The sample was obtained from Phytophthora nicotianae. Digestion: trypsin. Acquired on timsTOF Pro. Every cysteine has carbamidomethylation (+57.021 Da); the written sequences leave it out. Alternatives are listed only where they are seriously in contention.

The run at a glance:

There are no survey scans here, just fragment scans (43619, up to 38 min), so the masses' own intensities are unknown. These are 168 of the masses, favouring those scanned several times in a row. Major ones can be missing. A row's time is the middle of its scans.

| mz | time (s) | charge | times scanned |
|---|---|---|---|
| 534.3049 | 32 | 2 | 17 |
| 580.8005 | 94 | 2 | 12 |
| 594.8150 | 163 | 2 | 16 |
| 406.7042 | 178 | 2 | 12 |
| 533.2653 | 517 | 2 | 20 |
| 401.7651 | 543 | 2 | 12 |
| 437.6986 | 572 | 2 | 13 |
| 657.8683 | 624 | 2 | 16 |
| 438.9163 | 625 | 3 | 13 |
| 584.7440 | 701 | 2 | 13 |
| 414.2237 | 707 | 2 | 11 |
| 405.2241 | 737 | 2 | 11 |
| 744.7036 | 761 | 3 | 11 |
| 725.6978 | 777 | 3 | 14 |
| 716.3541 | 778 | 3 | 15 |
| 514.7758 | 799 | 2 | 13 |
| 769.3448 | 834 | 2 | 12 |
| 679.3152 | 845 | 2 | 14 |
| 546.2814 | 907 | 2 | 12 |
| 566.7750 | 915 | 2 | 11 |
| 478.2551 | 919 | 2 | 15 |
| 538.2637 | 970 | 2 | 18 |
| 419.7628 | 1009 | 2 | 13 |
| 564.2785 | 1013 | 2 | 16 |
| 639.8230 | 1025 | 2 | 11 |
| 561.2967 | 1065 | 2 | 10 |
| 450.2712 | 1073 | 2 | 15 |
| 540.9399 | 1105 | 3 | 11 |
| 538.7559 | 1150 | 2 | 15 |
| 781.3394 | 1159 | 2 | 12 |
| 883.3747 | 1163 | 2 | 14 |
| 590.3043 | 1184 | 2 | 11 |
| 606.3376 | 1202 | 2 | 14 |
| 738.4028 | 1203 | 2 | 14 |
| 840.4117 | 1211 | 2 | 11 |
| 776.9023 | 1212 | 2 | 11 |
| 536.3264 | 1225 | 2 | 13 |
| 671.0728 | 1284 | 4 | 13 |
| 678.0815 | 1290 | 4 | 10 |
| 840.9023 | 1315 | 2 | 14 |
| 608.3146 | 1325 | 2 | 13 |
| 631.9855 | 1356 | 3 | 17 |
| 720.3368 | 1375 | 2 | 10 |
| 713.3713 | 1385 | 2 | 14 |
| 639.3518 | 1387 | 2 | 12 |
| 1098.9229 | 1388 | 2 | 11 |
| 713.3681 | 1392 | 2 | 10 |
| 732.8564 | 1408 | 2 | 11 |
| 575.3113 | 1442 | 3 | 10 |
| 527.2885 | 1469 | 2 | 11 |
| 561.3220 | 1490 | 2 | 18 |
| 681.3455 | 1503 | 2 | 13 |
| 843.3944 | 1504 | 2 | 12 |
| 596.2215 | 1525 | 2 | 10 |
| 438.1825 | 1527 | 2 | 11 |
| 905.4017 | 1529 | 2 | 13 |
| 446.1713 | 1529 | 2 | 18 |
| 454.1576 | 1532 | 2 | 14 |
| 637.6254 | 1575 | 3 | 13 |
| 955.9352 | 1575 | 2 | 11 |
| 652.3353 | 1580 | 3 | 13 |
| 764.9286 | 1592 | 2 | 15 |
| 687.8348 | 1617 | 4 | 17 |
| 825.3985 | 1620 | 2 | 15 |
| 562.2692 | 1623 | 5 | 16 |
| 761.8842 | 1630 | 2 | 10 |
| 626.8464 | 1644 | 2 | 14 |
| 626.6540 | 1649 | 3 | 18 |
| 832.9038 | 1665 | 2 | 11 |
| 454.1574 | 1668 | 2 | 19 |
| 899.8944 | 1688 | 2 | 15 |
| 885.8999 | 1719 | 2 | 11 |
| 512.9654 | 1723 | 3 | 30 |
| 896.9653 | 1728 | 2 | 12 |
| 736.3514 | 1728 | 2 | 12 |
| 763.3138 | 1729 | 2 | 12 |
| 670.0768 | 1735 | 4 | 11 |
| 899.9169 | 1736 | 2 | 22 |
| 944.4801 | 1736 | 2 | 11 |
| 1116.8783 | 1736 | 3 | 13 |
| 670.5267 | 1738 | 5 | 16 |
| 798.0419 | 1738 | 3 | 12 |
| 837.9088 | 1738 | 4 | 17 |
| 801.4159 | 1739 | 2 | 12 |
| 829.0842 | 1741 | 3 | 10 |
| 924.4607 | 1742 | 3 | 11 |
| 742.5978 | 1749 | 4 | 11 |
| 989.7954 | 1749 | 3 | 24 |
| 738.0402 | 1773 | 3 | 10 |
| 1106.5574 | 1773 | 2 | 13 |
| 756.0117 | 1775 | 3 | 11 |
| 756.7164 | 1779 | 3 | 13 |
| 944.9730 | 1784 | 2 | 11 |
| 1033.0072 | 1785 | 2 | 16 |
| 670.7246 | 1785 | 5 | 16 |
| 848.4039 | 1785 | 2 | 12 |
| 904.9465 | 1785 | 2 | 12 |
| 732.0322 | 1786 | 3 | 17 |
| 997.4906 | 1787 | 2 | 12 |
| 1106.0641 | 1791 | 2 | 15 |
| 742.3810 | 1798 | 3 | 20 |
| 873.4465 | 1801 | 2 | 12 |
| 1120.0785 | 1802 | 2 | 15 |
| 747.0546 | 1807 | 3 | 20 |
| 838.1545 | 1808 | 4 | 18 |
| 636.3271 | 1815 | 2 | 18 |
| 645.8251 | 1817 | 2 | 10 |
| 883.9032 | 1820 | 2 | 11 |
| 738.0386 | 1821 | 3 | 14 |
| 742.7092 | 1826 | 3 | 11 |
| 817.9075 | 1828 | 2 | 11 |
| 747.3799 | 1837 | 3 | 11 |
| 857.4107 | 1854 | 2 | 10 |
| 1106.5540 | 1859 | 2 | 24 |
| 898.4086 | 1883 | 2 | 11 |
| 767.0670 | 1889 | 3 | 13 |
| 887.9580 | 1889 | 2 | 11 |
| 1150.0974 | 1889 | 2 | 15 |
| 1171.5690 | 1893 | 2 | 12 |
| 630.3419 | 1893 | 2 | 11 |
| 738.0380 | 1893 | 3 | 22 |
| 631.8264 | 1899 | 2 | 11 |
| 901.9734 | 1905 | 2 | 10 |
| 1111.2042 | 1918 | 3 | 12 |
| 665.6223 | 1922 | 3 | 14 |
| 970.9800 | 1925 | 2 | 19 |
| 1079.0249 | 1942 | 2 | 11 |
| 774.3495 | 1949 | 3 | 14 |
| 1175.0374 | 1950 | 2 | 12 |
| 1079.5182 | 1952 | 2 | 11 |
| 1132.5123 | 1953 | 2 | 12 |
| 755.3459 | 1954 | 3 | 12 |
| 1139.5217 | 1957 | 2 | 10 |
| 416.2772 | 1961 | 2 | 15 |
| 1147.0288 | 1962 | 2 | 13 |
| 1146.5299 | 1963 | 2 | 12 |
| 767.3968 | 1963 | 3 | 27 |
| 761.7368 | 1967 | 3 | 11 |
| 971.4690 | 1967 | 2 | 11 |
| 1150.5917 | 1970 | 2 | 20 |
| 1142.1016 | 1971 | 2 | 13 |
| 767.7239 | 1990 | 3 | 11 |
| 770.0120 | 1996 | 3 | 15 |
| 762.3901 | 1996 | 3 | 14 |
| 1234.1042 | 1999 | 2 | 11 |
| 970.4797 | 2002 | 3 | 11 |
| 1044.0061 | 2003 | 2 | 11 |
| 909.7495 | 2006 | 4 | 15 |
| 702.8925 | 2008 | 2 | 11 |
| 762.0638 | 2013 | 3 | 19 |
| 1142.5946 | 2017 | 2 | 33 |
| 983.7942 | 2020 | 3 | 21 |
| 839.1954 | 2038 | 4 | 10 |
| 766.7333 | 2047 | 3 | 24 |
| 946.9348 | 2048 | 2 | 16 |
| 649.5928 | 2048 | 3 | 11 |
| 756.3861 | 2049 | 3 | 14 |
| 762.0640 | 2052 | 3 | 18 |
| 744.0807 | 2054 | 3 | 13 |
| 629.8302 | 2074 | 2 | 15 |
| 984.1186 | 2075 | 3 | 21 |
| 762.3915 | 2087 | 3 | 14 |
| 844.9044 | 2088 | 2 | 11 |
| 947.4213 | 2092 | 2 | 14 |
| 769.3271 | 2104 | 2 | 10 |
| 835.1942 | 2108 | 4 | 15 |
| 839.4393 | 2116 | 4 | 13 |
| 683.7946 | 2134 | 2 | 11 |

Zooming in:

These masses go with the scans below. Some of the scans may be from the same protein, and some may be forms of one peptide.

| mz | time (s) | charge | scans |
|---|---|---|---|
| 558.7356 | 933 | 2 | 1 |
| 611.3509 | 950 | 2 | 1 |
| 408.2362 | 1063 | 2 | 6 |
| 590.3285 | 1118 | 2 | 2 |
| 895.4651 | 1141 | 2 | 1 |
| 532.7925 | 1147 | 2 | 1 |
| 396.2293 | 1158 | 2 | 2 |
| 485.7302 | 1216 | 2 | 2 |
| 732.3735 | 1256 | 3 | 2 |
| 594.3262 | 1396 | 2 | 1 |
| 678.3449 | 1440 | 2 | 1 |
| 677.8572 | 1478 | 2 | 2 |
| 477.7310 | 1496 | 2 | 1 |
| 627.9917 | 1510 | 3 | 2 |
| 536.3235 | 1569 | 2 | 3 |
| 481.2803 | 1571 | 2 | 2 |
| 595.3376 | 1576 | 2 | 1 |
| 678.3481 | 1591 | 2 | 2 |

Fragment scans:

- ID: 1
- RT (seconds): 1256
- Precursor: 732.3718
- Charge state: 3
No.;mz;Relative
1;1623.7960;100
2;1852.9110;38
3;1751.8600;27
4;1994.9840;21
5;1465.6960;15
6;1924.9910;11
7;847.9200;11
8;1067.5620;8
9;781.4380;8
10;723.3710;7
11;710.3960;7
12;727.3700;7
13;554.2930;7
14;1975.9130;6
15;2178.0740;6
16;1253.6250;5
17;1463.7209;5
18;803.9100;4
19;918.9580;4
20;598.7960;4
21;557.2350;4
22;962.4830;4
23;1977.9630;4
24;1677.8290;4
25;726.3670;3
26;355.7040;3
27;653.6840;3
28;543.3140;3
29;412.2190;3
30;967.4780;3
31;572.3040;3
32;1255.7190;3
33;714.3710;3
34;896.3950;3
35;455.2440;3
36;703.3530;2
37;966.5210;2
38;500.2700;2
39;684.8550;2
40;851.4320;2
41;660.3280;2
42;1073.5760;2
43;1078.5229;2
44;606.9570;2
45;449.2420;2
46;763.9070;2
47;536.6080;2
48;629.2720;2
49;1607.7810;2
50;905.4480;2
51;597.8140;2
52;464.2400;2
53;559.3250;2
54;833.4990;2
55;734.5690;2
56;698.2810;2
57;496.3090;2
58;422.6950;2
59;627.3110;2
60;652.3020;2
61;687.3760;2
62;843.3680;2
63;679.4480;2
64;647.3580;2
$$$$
Peak assignments: 710.3960 is y6; 355.7040 is y6++; 781.4380 is y7 +A; 455.2440 is y8++ +Q; 966.5210 is y9 +G; 1067.5620 is y10 +T; 598.7960 is y11++ +E; 1253.6250 is y12 +G; 627.3110 is y12++; 1623.7960 is y15 +PCL; 847.9200 is y16++ +A; 1751.8600 is y17 +G; 1852.9110 is y18 +T; 962.4830 is y19++ +A; 1994.9840 is y20 +A; 572.3040 is b7; 1677.8290 is y16-NH3; 1977.9630 is y20-NH3; 554.2930 is b7-H2O; 726.3670 is precursor-H2O+++
Assignment: SLAATGAPCLGETGQAPTHSLR (0.99)

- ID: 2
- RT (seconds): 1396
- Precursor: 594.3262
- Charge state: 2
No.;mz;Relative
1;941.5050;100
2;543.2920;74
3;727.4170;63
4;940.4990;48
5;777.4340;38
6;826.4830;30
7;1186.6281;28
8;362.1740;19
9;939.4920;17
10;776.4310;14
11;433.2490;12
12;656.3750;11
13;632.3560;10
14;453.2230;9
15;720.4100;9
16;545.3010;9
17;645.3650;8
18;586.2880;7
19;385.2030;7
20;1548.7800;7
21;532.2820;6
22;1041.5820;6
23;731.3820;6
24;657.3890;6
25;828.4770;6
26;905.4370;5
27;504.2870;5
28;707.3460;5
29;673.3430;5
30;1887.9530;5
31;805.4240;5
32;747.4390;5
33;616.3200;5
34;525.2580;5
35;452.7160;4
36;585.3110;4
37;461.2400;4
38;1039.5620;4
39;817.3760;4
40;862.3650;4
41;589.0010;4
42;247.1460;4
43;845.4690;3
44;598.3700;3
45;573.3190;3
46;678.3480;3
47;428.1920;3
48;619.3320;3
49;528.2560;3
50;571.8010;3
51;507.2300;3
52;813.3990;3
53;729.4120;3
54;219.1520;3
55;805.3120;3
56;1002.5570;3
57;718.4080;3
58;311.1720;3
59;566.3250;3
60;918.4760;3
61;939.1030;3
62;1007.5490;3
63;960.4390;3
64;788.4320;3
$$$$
Peak assignments: 543.2920 is y5; 656.3750 is y6 +I; 727.4170 is y7 +A; 826.4830 is y8 +V; 941.5050 is y9 +D; 247.1460 is b2 +FV; 362.1740 is b3 +D; 461.2400 is b4 +V; 532.2820 is b5 +A; 645.3650 is b6 +I; 219.1520 is a2; 433.2490 is a4; 504.2870 is a5
Assignment: FVDVAIPANNK (0.99)

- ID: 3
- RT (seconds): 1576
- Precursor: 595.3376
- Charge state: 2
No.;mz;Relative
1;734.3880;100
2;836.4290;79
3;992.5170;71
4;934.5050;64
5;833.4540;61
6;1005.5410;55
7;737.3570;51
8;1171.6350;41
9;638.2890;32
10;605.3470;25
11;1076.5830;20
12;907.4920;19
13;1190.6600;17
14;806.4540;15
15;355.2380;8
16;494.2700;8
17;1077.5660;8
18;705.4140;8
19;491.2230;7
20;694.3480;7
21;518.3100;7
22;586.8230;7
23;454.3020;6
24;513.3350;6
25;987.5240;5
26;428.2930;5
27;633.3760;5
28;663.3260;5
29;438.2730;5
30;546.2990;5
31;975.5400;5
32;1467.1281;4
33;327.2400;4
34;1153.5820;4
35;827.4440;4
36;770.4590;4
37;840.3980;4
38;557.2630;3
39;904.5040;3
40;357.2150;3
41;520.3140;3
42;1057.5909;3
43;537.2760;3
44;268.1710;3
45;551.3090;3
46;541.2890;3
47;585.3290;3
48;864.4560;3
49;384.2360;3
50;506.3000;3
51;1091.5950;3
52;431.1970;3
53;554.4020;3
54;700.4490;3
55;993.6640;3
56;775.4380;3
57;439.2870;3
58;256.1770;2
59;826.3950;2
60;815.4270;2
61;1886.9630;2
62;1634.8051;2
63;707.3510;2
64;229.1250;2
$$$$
Peak assignments: 518.3100 is y4; 605.3470 is y5 +S; 734.3880 is y6 +E; 833.4540 is y7 +V; 934.5050 is y8 +T; 1005.5410 is y9 +A; 1076.5830 is y10 +A; 357.2150 is b4; 585.3290 is b6 +VE; 256.1770 is y2-H2O; 987.5240 is y9-H2O; 494.2700 is y9-H2O++; 438.2730 is b5-H2O; 586.8230 is precursor-NH3++
Assignment: LAATVESPFVR (0.99)

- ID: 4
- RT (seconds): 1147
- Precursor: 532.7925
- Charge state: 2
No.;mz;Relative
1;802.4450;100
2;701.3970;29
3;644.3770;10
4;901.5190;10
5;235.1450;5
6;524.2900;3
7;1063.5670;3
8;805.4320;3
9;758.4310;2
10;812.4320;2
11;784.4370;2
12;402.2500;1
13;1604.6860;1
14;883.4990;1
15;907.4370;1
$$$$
Peak assignments: 402.2500 is y3 +NIR; 644.3770 is y5 +IE; 701.3970 is y6 +G; 802.4450 is y7 +T; 901.5190 is y8 +V; 784.4370 is y7-H2O; 883.4990 is y8-H2O; 235.1450 is a2; 524.2900 is precursor-NH3++
Assignment: YVTGIENIR (0.99)

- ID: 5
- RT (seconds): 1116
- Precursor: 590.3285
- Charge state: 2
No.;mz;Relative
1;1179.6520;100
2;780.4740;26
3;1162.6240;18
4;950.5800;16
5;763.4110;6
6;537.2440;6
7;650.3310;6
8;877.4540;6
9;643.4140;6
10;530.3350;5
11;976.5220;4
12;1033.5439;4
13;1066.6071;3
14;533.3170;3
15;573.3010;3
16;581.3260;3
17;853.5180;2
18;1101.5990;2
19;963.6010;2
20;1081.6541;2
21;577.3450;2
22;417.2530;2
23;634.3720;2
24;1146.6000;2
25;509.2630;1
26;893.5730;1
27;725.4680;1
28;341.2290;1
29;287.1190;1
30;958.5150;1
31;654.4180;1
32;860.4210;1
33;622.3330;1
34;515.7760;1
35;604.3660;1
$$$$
Peak assignments: 530.3350 is y5; 643.4140 is y6 +I; 780.4740 is y7 +H; 950.5800 is y9 +GI; 537.2440 is b5; 650.3310 is b6 +I; 763.4110 is b7 +I; 877.4540 is b8 +N; 976.5220 is b9 +V; 1033.5439 is b10 +G; 860.4210 is b8-NH3; 958.5150 is b9-H2O; 622.3330 is a6; 581.3260 is precursor-H2O++; 1179.6520 is precursor
Assignment: NDGIHIINVGK (0.99)

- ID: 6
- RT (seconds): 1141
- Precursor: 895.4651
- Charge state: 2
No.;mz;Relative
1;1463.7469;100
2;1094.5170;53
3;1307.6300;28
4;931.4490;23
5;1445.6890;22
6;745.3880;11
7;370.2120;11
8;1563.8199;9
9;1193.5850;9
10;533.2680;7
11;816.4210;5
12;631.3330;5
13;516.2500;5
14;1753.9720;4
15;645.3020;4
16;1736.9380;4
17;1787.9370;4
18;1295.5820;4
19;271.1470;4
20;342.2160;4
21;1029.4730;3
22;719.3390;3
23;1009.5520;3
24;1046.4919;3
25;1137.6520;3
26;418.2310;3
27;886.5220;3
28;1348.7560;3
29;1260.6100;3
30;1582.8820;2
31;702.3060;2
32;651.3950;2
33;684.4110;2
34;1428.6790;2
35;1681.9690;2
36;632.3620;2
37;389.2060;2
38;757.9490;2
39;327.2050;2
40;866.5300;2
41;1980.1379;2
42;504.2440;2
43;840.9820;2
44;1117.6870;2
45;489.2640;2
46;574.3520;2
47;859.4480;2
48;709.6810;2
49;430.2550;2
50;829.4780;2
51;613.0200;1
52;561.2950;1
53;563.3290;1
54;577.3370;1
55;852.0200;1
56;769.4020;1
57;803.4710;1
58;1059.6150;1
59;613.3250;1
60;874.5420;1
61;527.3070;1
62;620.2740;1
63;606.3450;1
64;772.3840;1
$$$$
Peak assignments: nothing assigned
Assignment: no reliable match

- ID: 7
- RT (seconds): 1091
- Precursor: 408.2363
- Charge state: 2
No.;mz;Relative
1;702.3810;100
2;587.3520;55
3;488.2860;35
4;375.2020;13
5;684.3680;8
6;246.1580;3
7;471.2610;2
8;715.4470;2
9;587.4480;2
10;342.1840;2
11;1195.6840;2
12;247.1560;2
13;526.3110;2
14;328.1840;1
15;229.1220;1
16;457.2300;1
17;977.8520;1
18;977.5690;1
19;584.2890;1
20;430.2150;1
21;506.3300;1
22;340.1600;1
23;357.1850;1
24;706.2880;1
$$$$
Peak assignments: 246.1580 is y2 +AR; 375.2020 is y3 +E; 488.2860 is y4 +L; 587.3520 is y5 +V; 702.3810 is y6 +D; 229.1220 is b2 +LD; 328.1840 is b3 +V; 357.1850 is y3-H2O; 471.2610 is y4-NH3; 684.3680 is y6-H2O; 457.2300 is internal DVLE
Assignment: LDVLEAR (0.99)

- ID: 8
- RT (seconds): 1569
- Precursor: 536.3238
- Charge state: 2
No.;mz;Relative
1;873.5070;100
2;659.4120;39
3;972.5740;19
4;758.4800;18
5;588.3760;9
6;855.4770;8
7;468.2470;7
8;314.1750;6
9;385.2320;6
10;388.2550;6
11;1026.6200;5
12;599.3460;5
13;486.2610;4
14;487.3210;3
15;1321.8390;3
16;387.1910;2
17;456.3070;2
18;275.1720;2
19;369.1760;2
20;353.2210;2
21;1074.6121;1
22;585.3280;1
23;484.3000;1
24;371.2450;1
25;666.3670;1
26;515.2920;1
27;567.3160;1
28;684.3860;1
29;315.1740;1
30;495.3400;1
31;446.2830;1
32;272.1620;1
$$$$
Peak assignments: 275.1720 is y2 +QK; 388.2550 is y3 +L; 487.3210 is y4 +V; 588.3760 is y5 +T; 659.4120 is y6 +A; 758.4800 is y7 +V; 873.5070 is y8 +D; 972.5740 is y9 +V; 314.1750 is b3 +VVD; 585.3280 is b6 +VAT; 684.3860 is b7 +V; 567.3160 is b6-H2O; 272.1620 is internal VAT; 387.1910 is internal DVAT
Assignment: VVDVATVLQK (0.99)

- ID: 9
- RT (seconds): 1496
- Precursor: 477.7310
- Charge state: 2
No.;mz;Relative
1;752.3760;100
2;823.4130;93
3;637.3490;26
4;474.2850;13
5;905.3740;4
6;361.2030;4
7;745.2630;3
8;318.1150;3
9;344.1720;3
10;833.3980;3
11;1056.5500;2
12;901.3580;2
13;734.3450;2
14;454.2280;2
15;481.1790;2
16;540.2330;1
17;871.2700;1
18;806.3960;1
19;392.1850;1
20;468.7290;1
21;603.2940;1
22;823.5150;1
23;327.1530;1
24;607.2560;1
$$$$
Peak assignments: 361.2030 is y2 +WR; 474.2850 is y3 +I; 637.3490 is y4 +Y; 752.3760 is y5 +D; 823.4130 is y6 +A; 318.1150 is b3 +MAD; 481.1790 is b4 +Y; 344.1720 is y2-NH3; 806.3960 is y6-NH3; 468.7290 is precursor-H2O++; 392.1850 is internal DYI
Assignment: MADYIWR (0.99)

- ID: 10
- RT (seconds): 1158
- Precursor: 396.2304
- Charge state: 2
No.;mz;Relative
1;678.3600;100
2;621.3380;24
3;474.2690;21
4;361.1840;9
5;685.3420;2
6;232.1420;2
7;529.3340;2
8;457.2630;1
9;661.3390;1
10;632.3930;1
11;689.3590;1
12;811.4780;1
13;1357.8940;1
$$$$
Peak assignments: 232.1420 is y2 +GR; 361.1840 is y3 +E; 474.2690 is y4 +I; 621.3380 is y5 +F; 678.3600 is y6 +G; 661.3390 is y6-NH3
Assignment: LGFIEGR (0.90)

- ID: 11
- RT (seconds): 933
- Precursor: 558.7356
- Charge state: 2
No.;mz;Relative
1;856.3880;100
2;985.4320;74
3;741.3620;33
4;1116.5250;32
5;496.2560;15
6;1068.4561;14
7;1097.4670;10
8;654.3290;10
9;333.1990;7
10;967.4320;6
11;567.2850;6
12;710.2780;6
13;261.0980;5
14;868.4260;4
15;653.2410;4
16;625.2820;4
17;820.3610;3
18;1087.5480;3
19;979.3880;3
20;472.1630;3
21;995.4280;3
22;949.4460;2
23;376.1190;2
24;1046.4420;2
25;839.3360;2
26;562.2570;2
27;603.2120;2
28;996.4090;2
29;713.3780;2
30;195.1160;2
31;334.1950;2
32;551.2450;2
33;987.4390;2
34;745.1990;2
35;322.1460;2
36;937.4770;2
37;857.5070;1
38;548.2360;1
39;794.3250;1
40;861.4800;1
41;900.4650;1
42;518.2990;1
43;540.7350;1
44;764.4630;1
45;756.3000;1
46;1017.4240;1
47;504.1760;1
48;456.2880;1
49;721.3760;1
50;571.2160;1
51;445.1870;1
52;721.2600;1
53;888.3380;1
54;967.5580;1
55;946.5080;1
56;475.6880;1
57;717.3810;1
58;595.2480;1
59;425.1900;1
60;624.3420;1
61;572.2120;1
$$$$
Peak assignments: 496.2560 is y3 +YWK; 654.3290 is y5 +SA; 741.3620 is y6 +S; 856.3880 is y7 +D; 985.4320 is y8 +E; 376.1190 is b3 +MED; 603.2120 is b6-H2O
Assignment: MEDSSAYWK (0.99)

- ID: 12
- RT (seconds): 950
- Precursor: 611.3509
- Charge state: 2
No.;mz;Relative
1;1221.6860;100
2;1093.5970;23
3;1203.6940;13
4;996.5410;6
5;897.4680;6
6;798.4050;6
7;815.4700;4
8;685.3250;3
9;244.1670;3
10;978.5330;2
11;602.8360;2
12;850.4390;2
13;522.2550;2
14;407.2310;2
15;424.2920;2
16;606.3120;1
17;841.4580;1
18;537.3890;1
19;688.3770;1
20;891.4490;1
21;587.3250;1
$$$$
Peak assignments: 244.1670 is y2 +PK; 407.2310 is y3 +Y; 522.2550 is y4 +D; 685.3250 is y5 +Y; 798.4050 is y6 +I; 897.4680 is y7 +V; 996.5410 is y8 +V; 1093.5970 is y9 +P; 424.2920 is b4; 815.4700 is b7 +IYD; 978.5330 is b8 +Y; 602.8360 is precursor-NH3++; 1221.6860 is precursor
Assignment: KPVVIYDYPK (0.99)

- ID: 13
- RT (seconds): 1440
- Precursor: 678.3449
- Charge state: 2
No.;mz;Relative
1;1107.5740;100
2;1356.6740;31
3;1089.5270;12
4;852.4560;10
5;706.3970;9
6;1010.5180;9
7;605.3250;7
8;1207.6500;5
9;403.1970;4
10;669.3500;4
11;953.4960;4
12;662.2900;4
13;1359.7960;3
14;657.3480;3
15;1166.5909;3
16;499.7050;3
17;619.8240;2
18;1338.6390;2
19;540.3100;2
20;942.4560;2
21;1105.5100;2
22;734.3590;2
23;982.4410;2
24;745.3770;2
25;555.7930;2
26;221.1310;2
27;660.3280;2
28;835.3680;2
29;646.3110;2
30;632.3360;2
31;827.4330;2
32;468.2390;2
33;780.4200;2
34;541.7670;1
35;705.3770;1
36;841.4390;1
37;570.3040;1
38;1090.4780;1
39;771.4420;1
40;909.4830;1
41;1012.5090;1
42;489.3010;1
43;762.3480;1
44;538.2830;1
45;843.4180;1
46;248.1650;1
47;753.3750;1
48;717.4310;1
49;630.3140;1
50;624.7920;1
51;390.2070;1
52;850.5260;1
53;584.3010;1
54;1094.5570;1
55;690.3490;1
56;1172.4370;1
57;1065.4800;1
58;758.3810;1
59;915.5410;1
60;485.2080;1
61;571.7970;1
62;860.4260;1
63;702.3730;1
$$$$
Peak assignments: 248.1650 is y2 +TK; 489.3010 is y4 +QI; 705.3770 is y6 +TN[Deamidated]; 852.4560 is y7 +F; 953.4960 is y8 +T; 1010.5180 is y9 +G; 1107.5740 is y10 +P; 403.1970 is b4; 468.2390 is y8-H2O++; 734.3590 is b7-H2O; 221.1310 is a2; 669.3500 is precursor-H2O++
Assignment: FTPGTFTN[Deamidated]QITK (0.85) / FTPGTFTNQ[Deamidated]ITK (0.10)
Too few site-determining ions to place the modification firmly.

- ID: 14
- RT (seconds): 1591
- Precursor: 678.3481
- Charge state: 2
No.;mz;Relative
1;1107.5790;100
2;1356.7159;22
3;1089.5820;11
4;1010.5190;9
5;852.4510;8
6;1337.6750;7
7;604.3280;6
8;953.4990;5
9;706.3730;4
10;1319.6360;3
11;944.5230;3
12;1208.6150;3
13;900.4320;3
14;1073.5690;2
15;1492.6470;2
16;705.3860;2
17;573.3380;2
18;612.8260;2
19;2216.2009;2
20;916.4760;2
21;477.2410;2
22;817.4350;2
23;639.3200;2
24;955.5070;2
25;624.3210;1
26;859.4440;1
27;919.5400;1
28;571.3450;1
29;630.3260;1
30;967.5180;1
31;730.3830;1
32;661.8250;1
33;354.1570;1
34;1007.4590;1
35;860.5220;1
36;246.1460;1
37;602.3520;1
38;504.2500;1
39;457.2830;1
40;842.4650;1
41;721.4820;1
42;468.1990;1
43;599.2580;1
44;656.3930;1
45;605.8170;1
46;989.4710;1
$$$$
Peak assignments: 604.3280 is y5; 705.3860 is y6 +T; 852.4510 is y7 +F; 953.4990 is y8 +T; 1010.5190 is y9 +G; 1107.5790 is y10 +P; 1208.6150 is y11 +T; 504.2500 is b5; 1089.5820 is y10-H2O
Assignment: FTPGTFTNQ[Deamidated]ITK (0.50) / FTPGTFTN[Deamidated]QITK (0.45)
Too few site-determining ions to place the modification firmly.

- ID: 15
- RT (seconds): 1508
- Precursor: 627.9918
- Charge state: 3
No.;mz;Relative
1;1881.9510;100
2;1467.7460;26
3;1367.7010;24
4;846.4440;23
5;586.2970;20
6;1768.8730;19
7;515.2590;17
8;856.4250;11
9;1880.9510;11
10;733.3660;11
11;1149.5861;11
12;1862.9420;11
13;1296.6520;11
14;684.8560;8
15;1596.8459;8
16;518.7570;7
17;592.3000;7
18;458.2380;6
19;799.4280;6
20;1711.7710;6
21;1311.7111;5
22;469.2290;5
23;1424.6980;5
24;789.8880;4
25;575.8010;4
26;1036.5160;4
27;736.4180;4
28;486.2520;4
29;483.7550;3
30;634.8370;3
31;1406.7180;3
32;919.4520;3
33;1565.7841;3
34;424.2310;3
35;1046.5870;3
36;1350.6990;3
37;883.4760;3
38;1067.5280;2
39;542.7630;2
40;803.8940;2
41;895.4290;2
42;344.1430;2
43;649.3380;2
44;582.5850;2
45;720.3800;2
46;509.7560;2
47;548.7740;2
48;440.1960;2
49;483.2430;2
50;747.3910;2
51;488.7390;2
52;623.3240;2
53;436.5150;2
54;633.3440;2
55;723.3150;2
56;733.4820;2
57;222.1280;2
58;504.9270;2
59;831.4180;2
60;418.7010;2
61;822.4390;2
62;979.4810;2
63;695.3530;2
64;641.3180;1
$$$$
Peak assignments: 458.2380 is y4; 515.2590 is y5 +G; 586.2970 is y6 +A; 733.3660 is y7 +F; 846.4440 is y8 +L; 684.8560 is y13++; 1467.7460 is y14 +V; 856.4250 is y16++ +DE; 1768.8730 is y17 +G; 418.7010 is b8++; 469.2290 is b9++ +T; 1036.5160 is b10 +V; 518.7570 is b10++; 1149.5861 is b11 +L; 1296.6520 is b12 +F; 1367.7010 is b13 +A; 1424.6980 is b14 +G; 789.8880 is b16++ +PG; 1350.6990 is y13-H2O; 509.7560 is b10-H2O++; 1406.7180 is b14-H2O; 1881.9510 is precursor
Assignment: LGDEVGQHTVLFAGPGER (0.99)

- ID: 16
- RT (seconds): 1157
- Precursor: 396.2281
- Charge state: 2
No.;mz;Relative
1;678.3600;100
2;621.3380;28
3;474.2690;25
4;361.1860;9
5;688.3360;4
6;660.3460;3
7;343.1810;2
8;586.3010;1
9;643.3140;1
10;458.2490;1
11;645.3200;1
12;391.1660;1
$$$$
The same precursor as scan 10 and at about the same time. Shared peaks include that scan's y3, y4, y5 and y6.
Peak assignments: 361.1860 is y3 +EGR; 474.2690 is y4 +I; 621.3380 is y5 +F; 678.3600 is y6 +G; 660.3460 is y6-H2O
Assignment: LGFIEGR (0.99)

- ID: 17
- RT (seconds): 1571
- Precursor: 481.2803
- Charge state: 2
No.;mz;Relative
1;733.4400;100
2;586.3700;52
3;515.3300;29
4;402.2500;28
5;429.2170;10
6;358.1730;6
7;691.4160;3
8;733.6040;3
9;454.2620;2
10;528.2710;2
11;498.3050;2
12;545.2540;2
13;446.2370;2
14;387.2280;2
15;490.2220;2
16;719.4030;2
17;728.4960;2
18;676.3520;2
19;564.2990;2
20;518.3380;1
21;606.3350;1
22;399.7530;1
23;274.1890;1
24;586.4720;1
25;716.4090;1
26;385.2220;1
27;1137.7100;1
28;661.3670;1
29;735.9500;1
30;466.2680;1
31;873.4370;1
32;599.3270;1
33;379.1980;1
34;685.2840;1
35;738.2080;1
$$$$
Peak assignments: 274.1890 is y2 +VR; 402.2500 is y4 +GA; 515.3300 is y5 +I; 586.3700 is y6 +A; 733.4400 is y7 +F; 385.2220 is y4-NH3; 498.3050 is y5-NH3; 716.4090 is y7-NH3; 429.2170 is b4-H2O; 599.3270 is b6-H2O
Assignment: EVFAIGAVR (0.99)

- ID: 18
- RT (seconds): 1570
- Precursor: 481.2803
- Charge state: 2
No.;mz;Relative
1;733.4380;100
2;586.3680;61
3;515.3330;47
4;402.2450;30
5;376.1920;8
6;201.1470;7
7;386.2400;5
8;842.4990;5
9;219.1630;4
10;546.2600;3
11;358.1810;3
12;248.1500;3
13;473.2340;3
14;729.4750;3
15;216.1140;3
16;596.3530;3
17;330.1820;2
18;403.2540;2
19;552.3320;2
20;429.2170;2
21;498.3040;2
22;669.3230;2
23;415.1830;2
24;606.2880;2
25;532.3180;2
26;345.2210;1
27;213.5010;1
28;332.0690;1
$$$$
Same precursor as scan 17 and at about the same time. The peaks in common include that scan's y4, y5, y6 and y7.
Peak assignments: 345.2210 is y3 +AVR; 402.2450 is y4 +G; 515.3330 is y5 +I; 586.3680 is y6 +A; 733.4380 is y7 +F; 376.1920 is b3 +EVF; 498.3040 is y5-NH3; 358.1810 is b3-H2O; 429.2170 is b4-H2O
Assignment: EVFAIGAVR (0.99)

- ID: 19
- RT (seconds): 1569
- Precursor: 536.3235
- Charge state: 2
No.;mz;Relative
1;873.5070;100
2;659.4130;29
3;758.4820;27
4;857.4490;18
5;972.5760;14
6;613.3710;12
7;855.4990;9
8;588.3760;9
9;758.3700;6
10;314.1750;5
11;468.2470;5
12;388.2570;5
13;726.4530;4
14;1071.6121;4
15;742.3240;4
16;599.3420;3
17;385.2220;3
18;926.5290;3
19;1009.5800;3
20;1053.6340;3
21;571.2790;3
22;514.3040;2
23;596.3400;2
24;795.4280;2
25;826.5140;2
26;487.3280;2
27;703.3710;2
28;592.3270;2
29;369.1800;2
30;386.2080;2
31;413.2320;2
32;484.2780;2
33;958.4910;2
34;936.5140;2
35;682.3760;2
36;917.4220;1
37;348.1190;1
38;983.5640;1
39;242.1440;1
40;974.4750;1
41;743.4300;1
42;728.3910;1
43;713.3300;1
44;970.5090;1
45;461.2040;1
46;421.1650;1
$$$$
Same precursor as scan 8 and at about the same time. Shared peaks include that scan's b3, y3, y4, y5, y6, y7, y8 and y9.
Peak assignments: 388.2570 is y3 +LQK; 487.3280 is y4 +V; 588.3760 is y5 +T; 659.4130 is y6 +A; 758.4820 is y7 +V; 873.5070 is y8 +D; 972.5760 is y9 +V; 314.1750 is b3 +VVD; 484.2780 is b5 +VA; 855.4990 is y8-H2O
Assignment: VVDVATVLQK (0.99)

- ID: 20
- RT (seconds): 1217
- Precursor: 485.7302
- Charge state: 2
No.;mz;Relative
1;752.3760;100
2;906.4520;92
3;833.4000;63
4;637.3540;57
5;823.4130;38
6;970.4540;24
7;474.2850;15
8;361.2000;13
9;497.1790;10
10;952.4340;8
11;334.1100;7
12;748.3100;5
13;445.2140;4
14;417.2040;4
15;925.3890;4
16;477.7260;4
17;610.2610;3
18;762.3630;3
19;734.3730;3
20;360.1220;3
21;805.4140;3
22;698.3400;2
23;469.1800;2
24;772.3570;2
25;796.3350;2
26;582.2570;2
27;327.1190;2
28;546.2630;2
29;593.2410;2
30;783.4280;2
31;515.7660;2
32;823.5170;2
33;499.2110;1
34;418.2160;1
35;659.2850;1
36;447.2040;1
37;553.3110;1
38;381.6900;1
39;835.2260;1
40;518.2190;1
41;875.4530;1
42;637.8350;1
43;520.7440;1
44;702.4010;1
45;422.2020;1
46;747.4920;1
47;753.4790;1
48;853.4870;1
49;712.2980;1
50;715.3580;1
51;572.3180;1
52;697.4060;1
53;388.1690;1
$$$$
Compared with scan 9, the neutral mass is about 16.00 Da heavier. Shared peaks include that scan's y2, y3, y4, y5 and y6. Moved by the same mass: that scan's b3 to 334.1100, b4 to 497.1790.
Peak assignments: 361.2000 is y2 +WR; 474.2850 is y3 +I; 637.3540 is y4 +Y; 752.3760 is y5 +D; 823.4130 is y6 +A; 334.1100 is b3 +M[Oxidation]AD; 497.1790 is b4 +Y; 610.2610 is b5 +I; 796.3350 is b6 +W; 734.3730 is y5-H2O; 805.4140 is y6-H2O; 546.2630 is b5-CH4SO; 469.1800 is a4; 970.4540 is precursor
Assignment: M[Oxidation]ADYIWR (0.99)

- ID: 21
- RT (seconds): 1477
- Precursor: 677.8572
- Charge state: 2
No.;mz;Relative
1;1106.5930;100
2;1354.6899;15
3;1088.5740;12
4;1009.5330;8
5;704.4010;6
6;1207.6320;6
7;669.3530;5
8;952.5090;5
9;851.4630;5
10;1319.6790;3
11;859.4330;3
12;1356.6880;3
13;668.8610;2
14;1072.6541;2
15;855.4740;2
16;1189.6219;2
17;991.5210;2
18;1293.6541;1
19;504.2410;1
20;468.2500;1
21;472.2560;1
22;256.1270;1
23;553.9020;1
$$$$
Compared with scan 13, this peptide measures about 0.98 Da lighter. Shifted by that mass: that scan's y6 to 704.4010, y7 to 851.4630, y8 to 952.5090, y9 to 1009.5330, y10 to 1106.5930.
Peak assignments: 704.4010 is y6; 851.4630 is y7 +F; 952.5090 is y8 +T; 1009.5330 is y9 +G; 1106.5930 is y10 +P; 1207.6320 is y11 +T; 504.2410 is b5; 468.2500 is y8-NH3++; 991.5210 is y9-H2O; 1088.5740 is y10-H2O; 1189.6219 is y11-H2O; 256.1270 is internal TPG
Assignment: FTPGTFTNQITK (0.99)

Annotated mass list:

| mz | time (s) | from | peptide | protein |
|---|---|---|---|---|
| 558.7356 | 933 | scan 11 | MEDSSAYWK | Uncharacterized protein (W2L8P5) |
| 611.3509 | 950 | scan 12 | KPVVIYDYPK | asparagine--tRNA ligase (W2HJP1) |
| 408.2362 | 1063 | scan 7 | LDVLEAR | asparagine--tRNA ligase (W2HJP1) |
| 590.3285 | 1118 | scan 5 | NDGIHIINVGK | Small ribosomal subunit protein uS2 (A0A0W8CTG1) |
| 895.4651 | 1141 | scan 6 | unlabelled | - |
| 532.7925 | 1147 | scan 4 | YVTGIENIR | asparagine--tRNA ligase (W2HJP1) |
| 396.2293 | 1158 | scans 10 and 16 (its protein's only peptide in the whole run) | LGFIEGR | VOC domain-containing protein (A0A0W8E0Z2) (rests on one peptide) |
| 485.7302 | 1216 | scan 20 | M[Oxidation]ADYIWR | Small ribosomal subunit protein uS2 (A0A0W8CTG1) |
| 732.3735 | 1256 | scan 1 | SLAATGAPCLGETGQAPTHSLR | Dihydrodipicolinate reductase (W2IR38) |
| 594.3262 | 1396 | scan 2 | FVDVAIPANNK | Small ribosomal subunit protein uS2 (A0A0W8CTG1) |
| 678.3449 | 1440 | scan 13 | FTPGTFTN[Deamidated]QITK (site uncertain) | Small ribosomal subunit protein uS2 (A0A0W8CTG1) |
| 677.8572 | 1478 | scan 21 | FTPGTFTNQITK | Small ribosomal subunit protein uS2 (A0A0W8CTG1) |
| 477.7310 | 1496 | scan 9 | MADYIWR | Small ribosomal subunit protein uS2 (A0A0W8CTG1) |
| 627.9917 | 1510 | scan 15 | LGDEVGQHTVLFAGPGER | Dihydrodipicolinate reductase (W2IR38) |
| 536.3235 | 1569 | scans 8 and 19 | VVDVATVLQK | Uncharacterized protein (W2L8P5) |
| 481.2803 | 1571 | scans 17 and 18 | EVFAIGAVR | Dihydrodipicolinate reductase (W2IR38) |
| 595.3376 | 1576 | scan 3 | LAATVESPFVR | asparagine--tRNA ligase (W2HJP1) |
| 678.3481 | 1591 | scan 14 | FTPGTFTNQ[Deamidated]ITK (site uncertain) | Small ribosomal subunit protein uS2 (A0A0W8CTG1) |

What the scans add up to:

- Scans 1, 15, 17 and 18: 3 peptides of Dihydrodipicolinate reductase (L915_12004, W2IR38). These scans cover residues 560-599 and 610-618 of its 633 residues.
- Scans 2, 5, 9, 13, 14, 20 and 21: 4 peptides of Small ribosomal subunit protein uS2 (AM588_10002603, A0A0W8CTG1). These scans cover residues 28-34, 37-47, 97-108 and 150-160 of its 314 residues.
- Scans 3, 4, 7 and 12: 4 peptides of asparagine--tRNA ligase (AM587_10011534, W2HJP1). These scans cover residues 325-335, 381-390, 429-435 and 473-481 of its 495 residues.
- Scans 8, 11 and 19: 2 peptides of Uncharacterized protein (L917_08188, W2L8P5). These scans cover residues 13-21 and 104-113 of its 153 residues.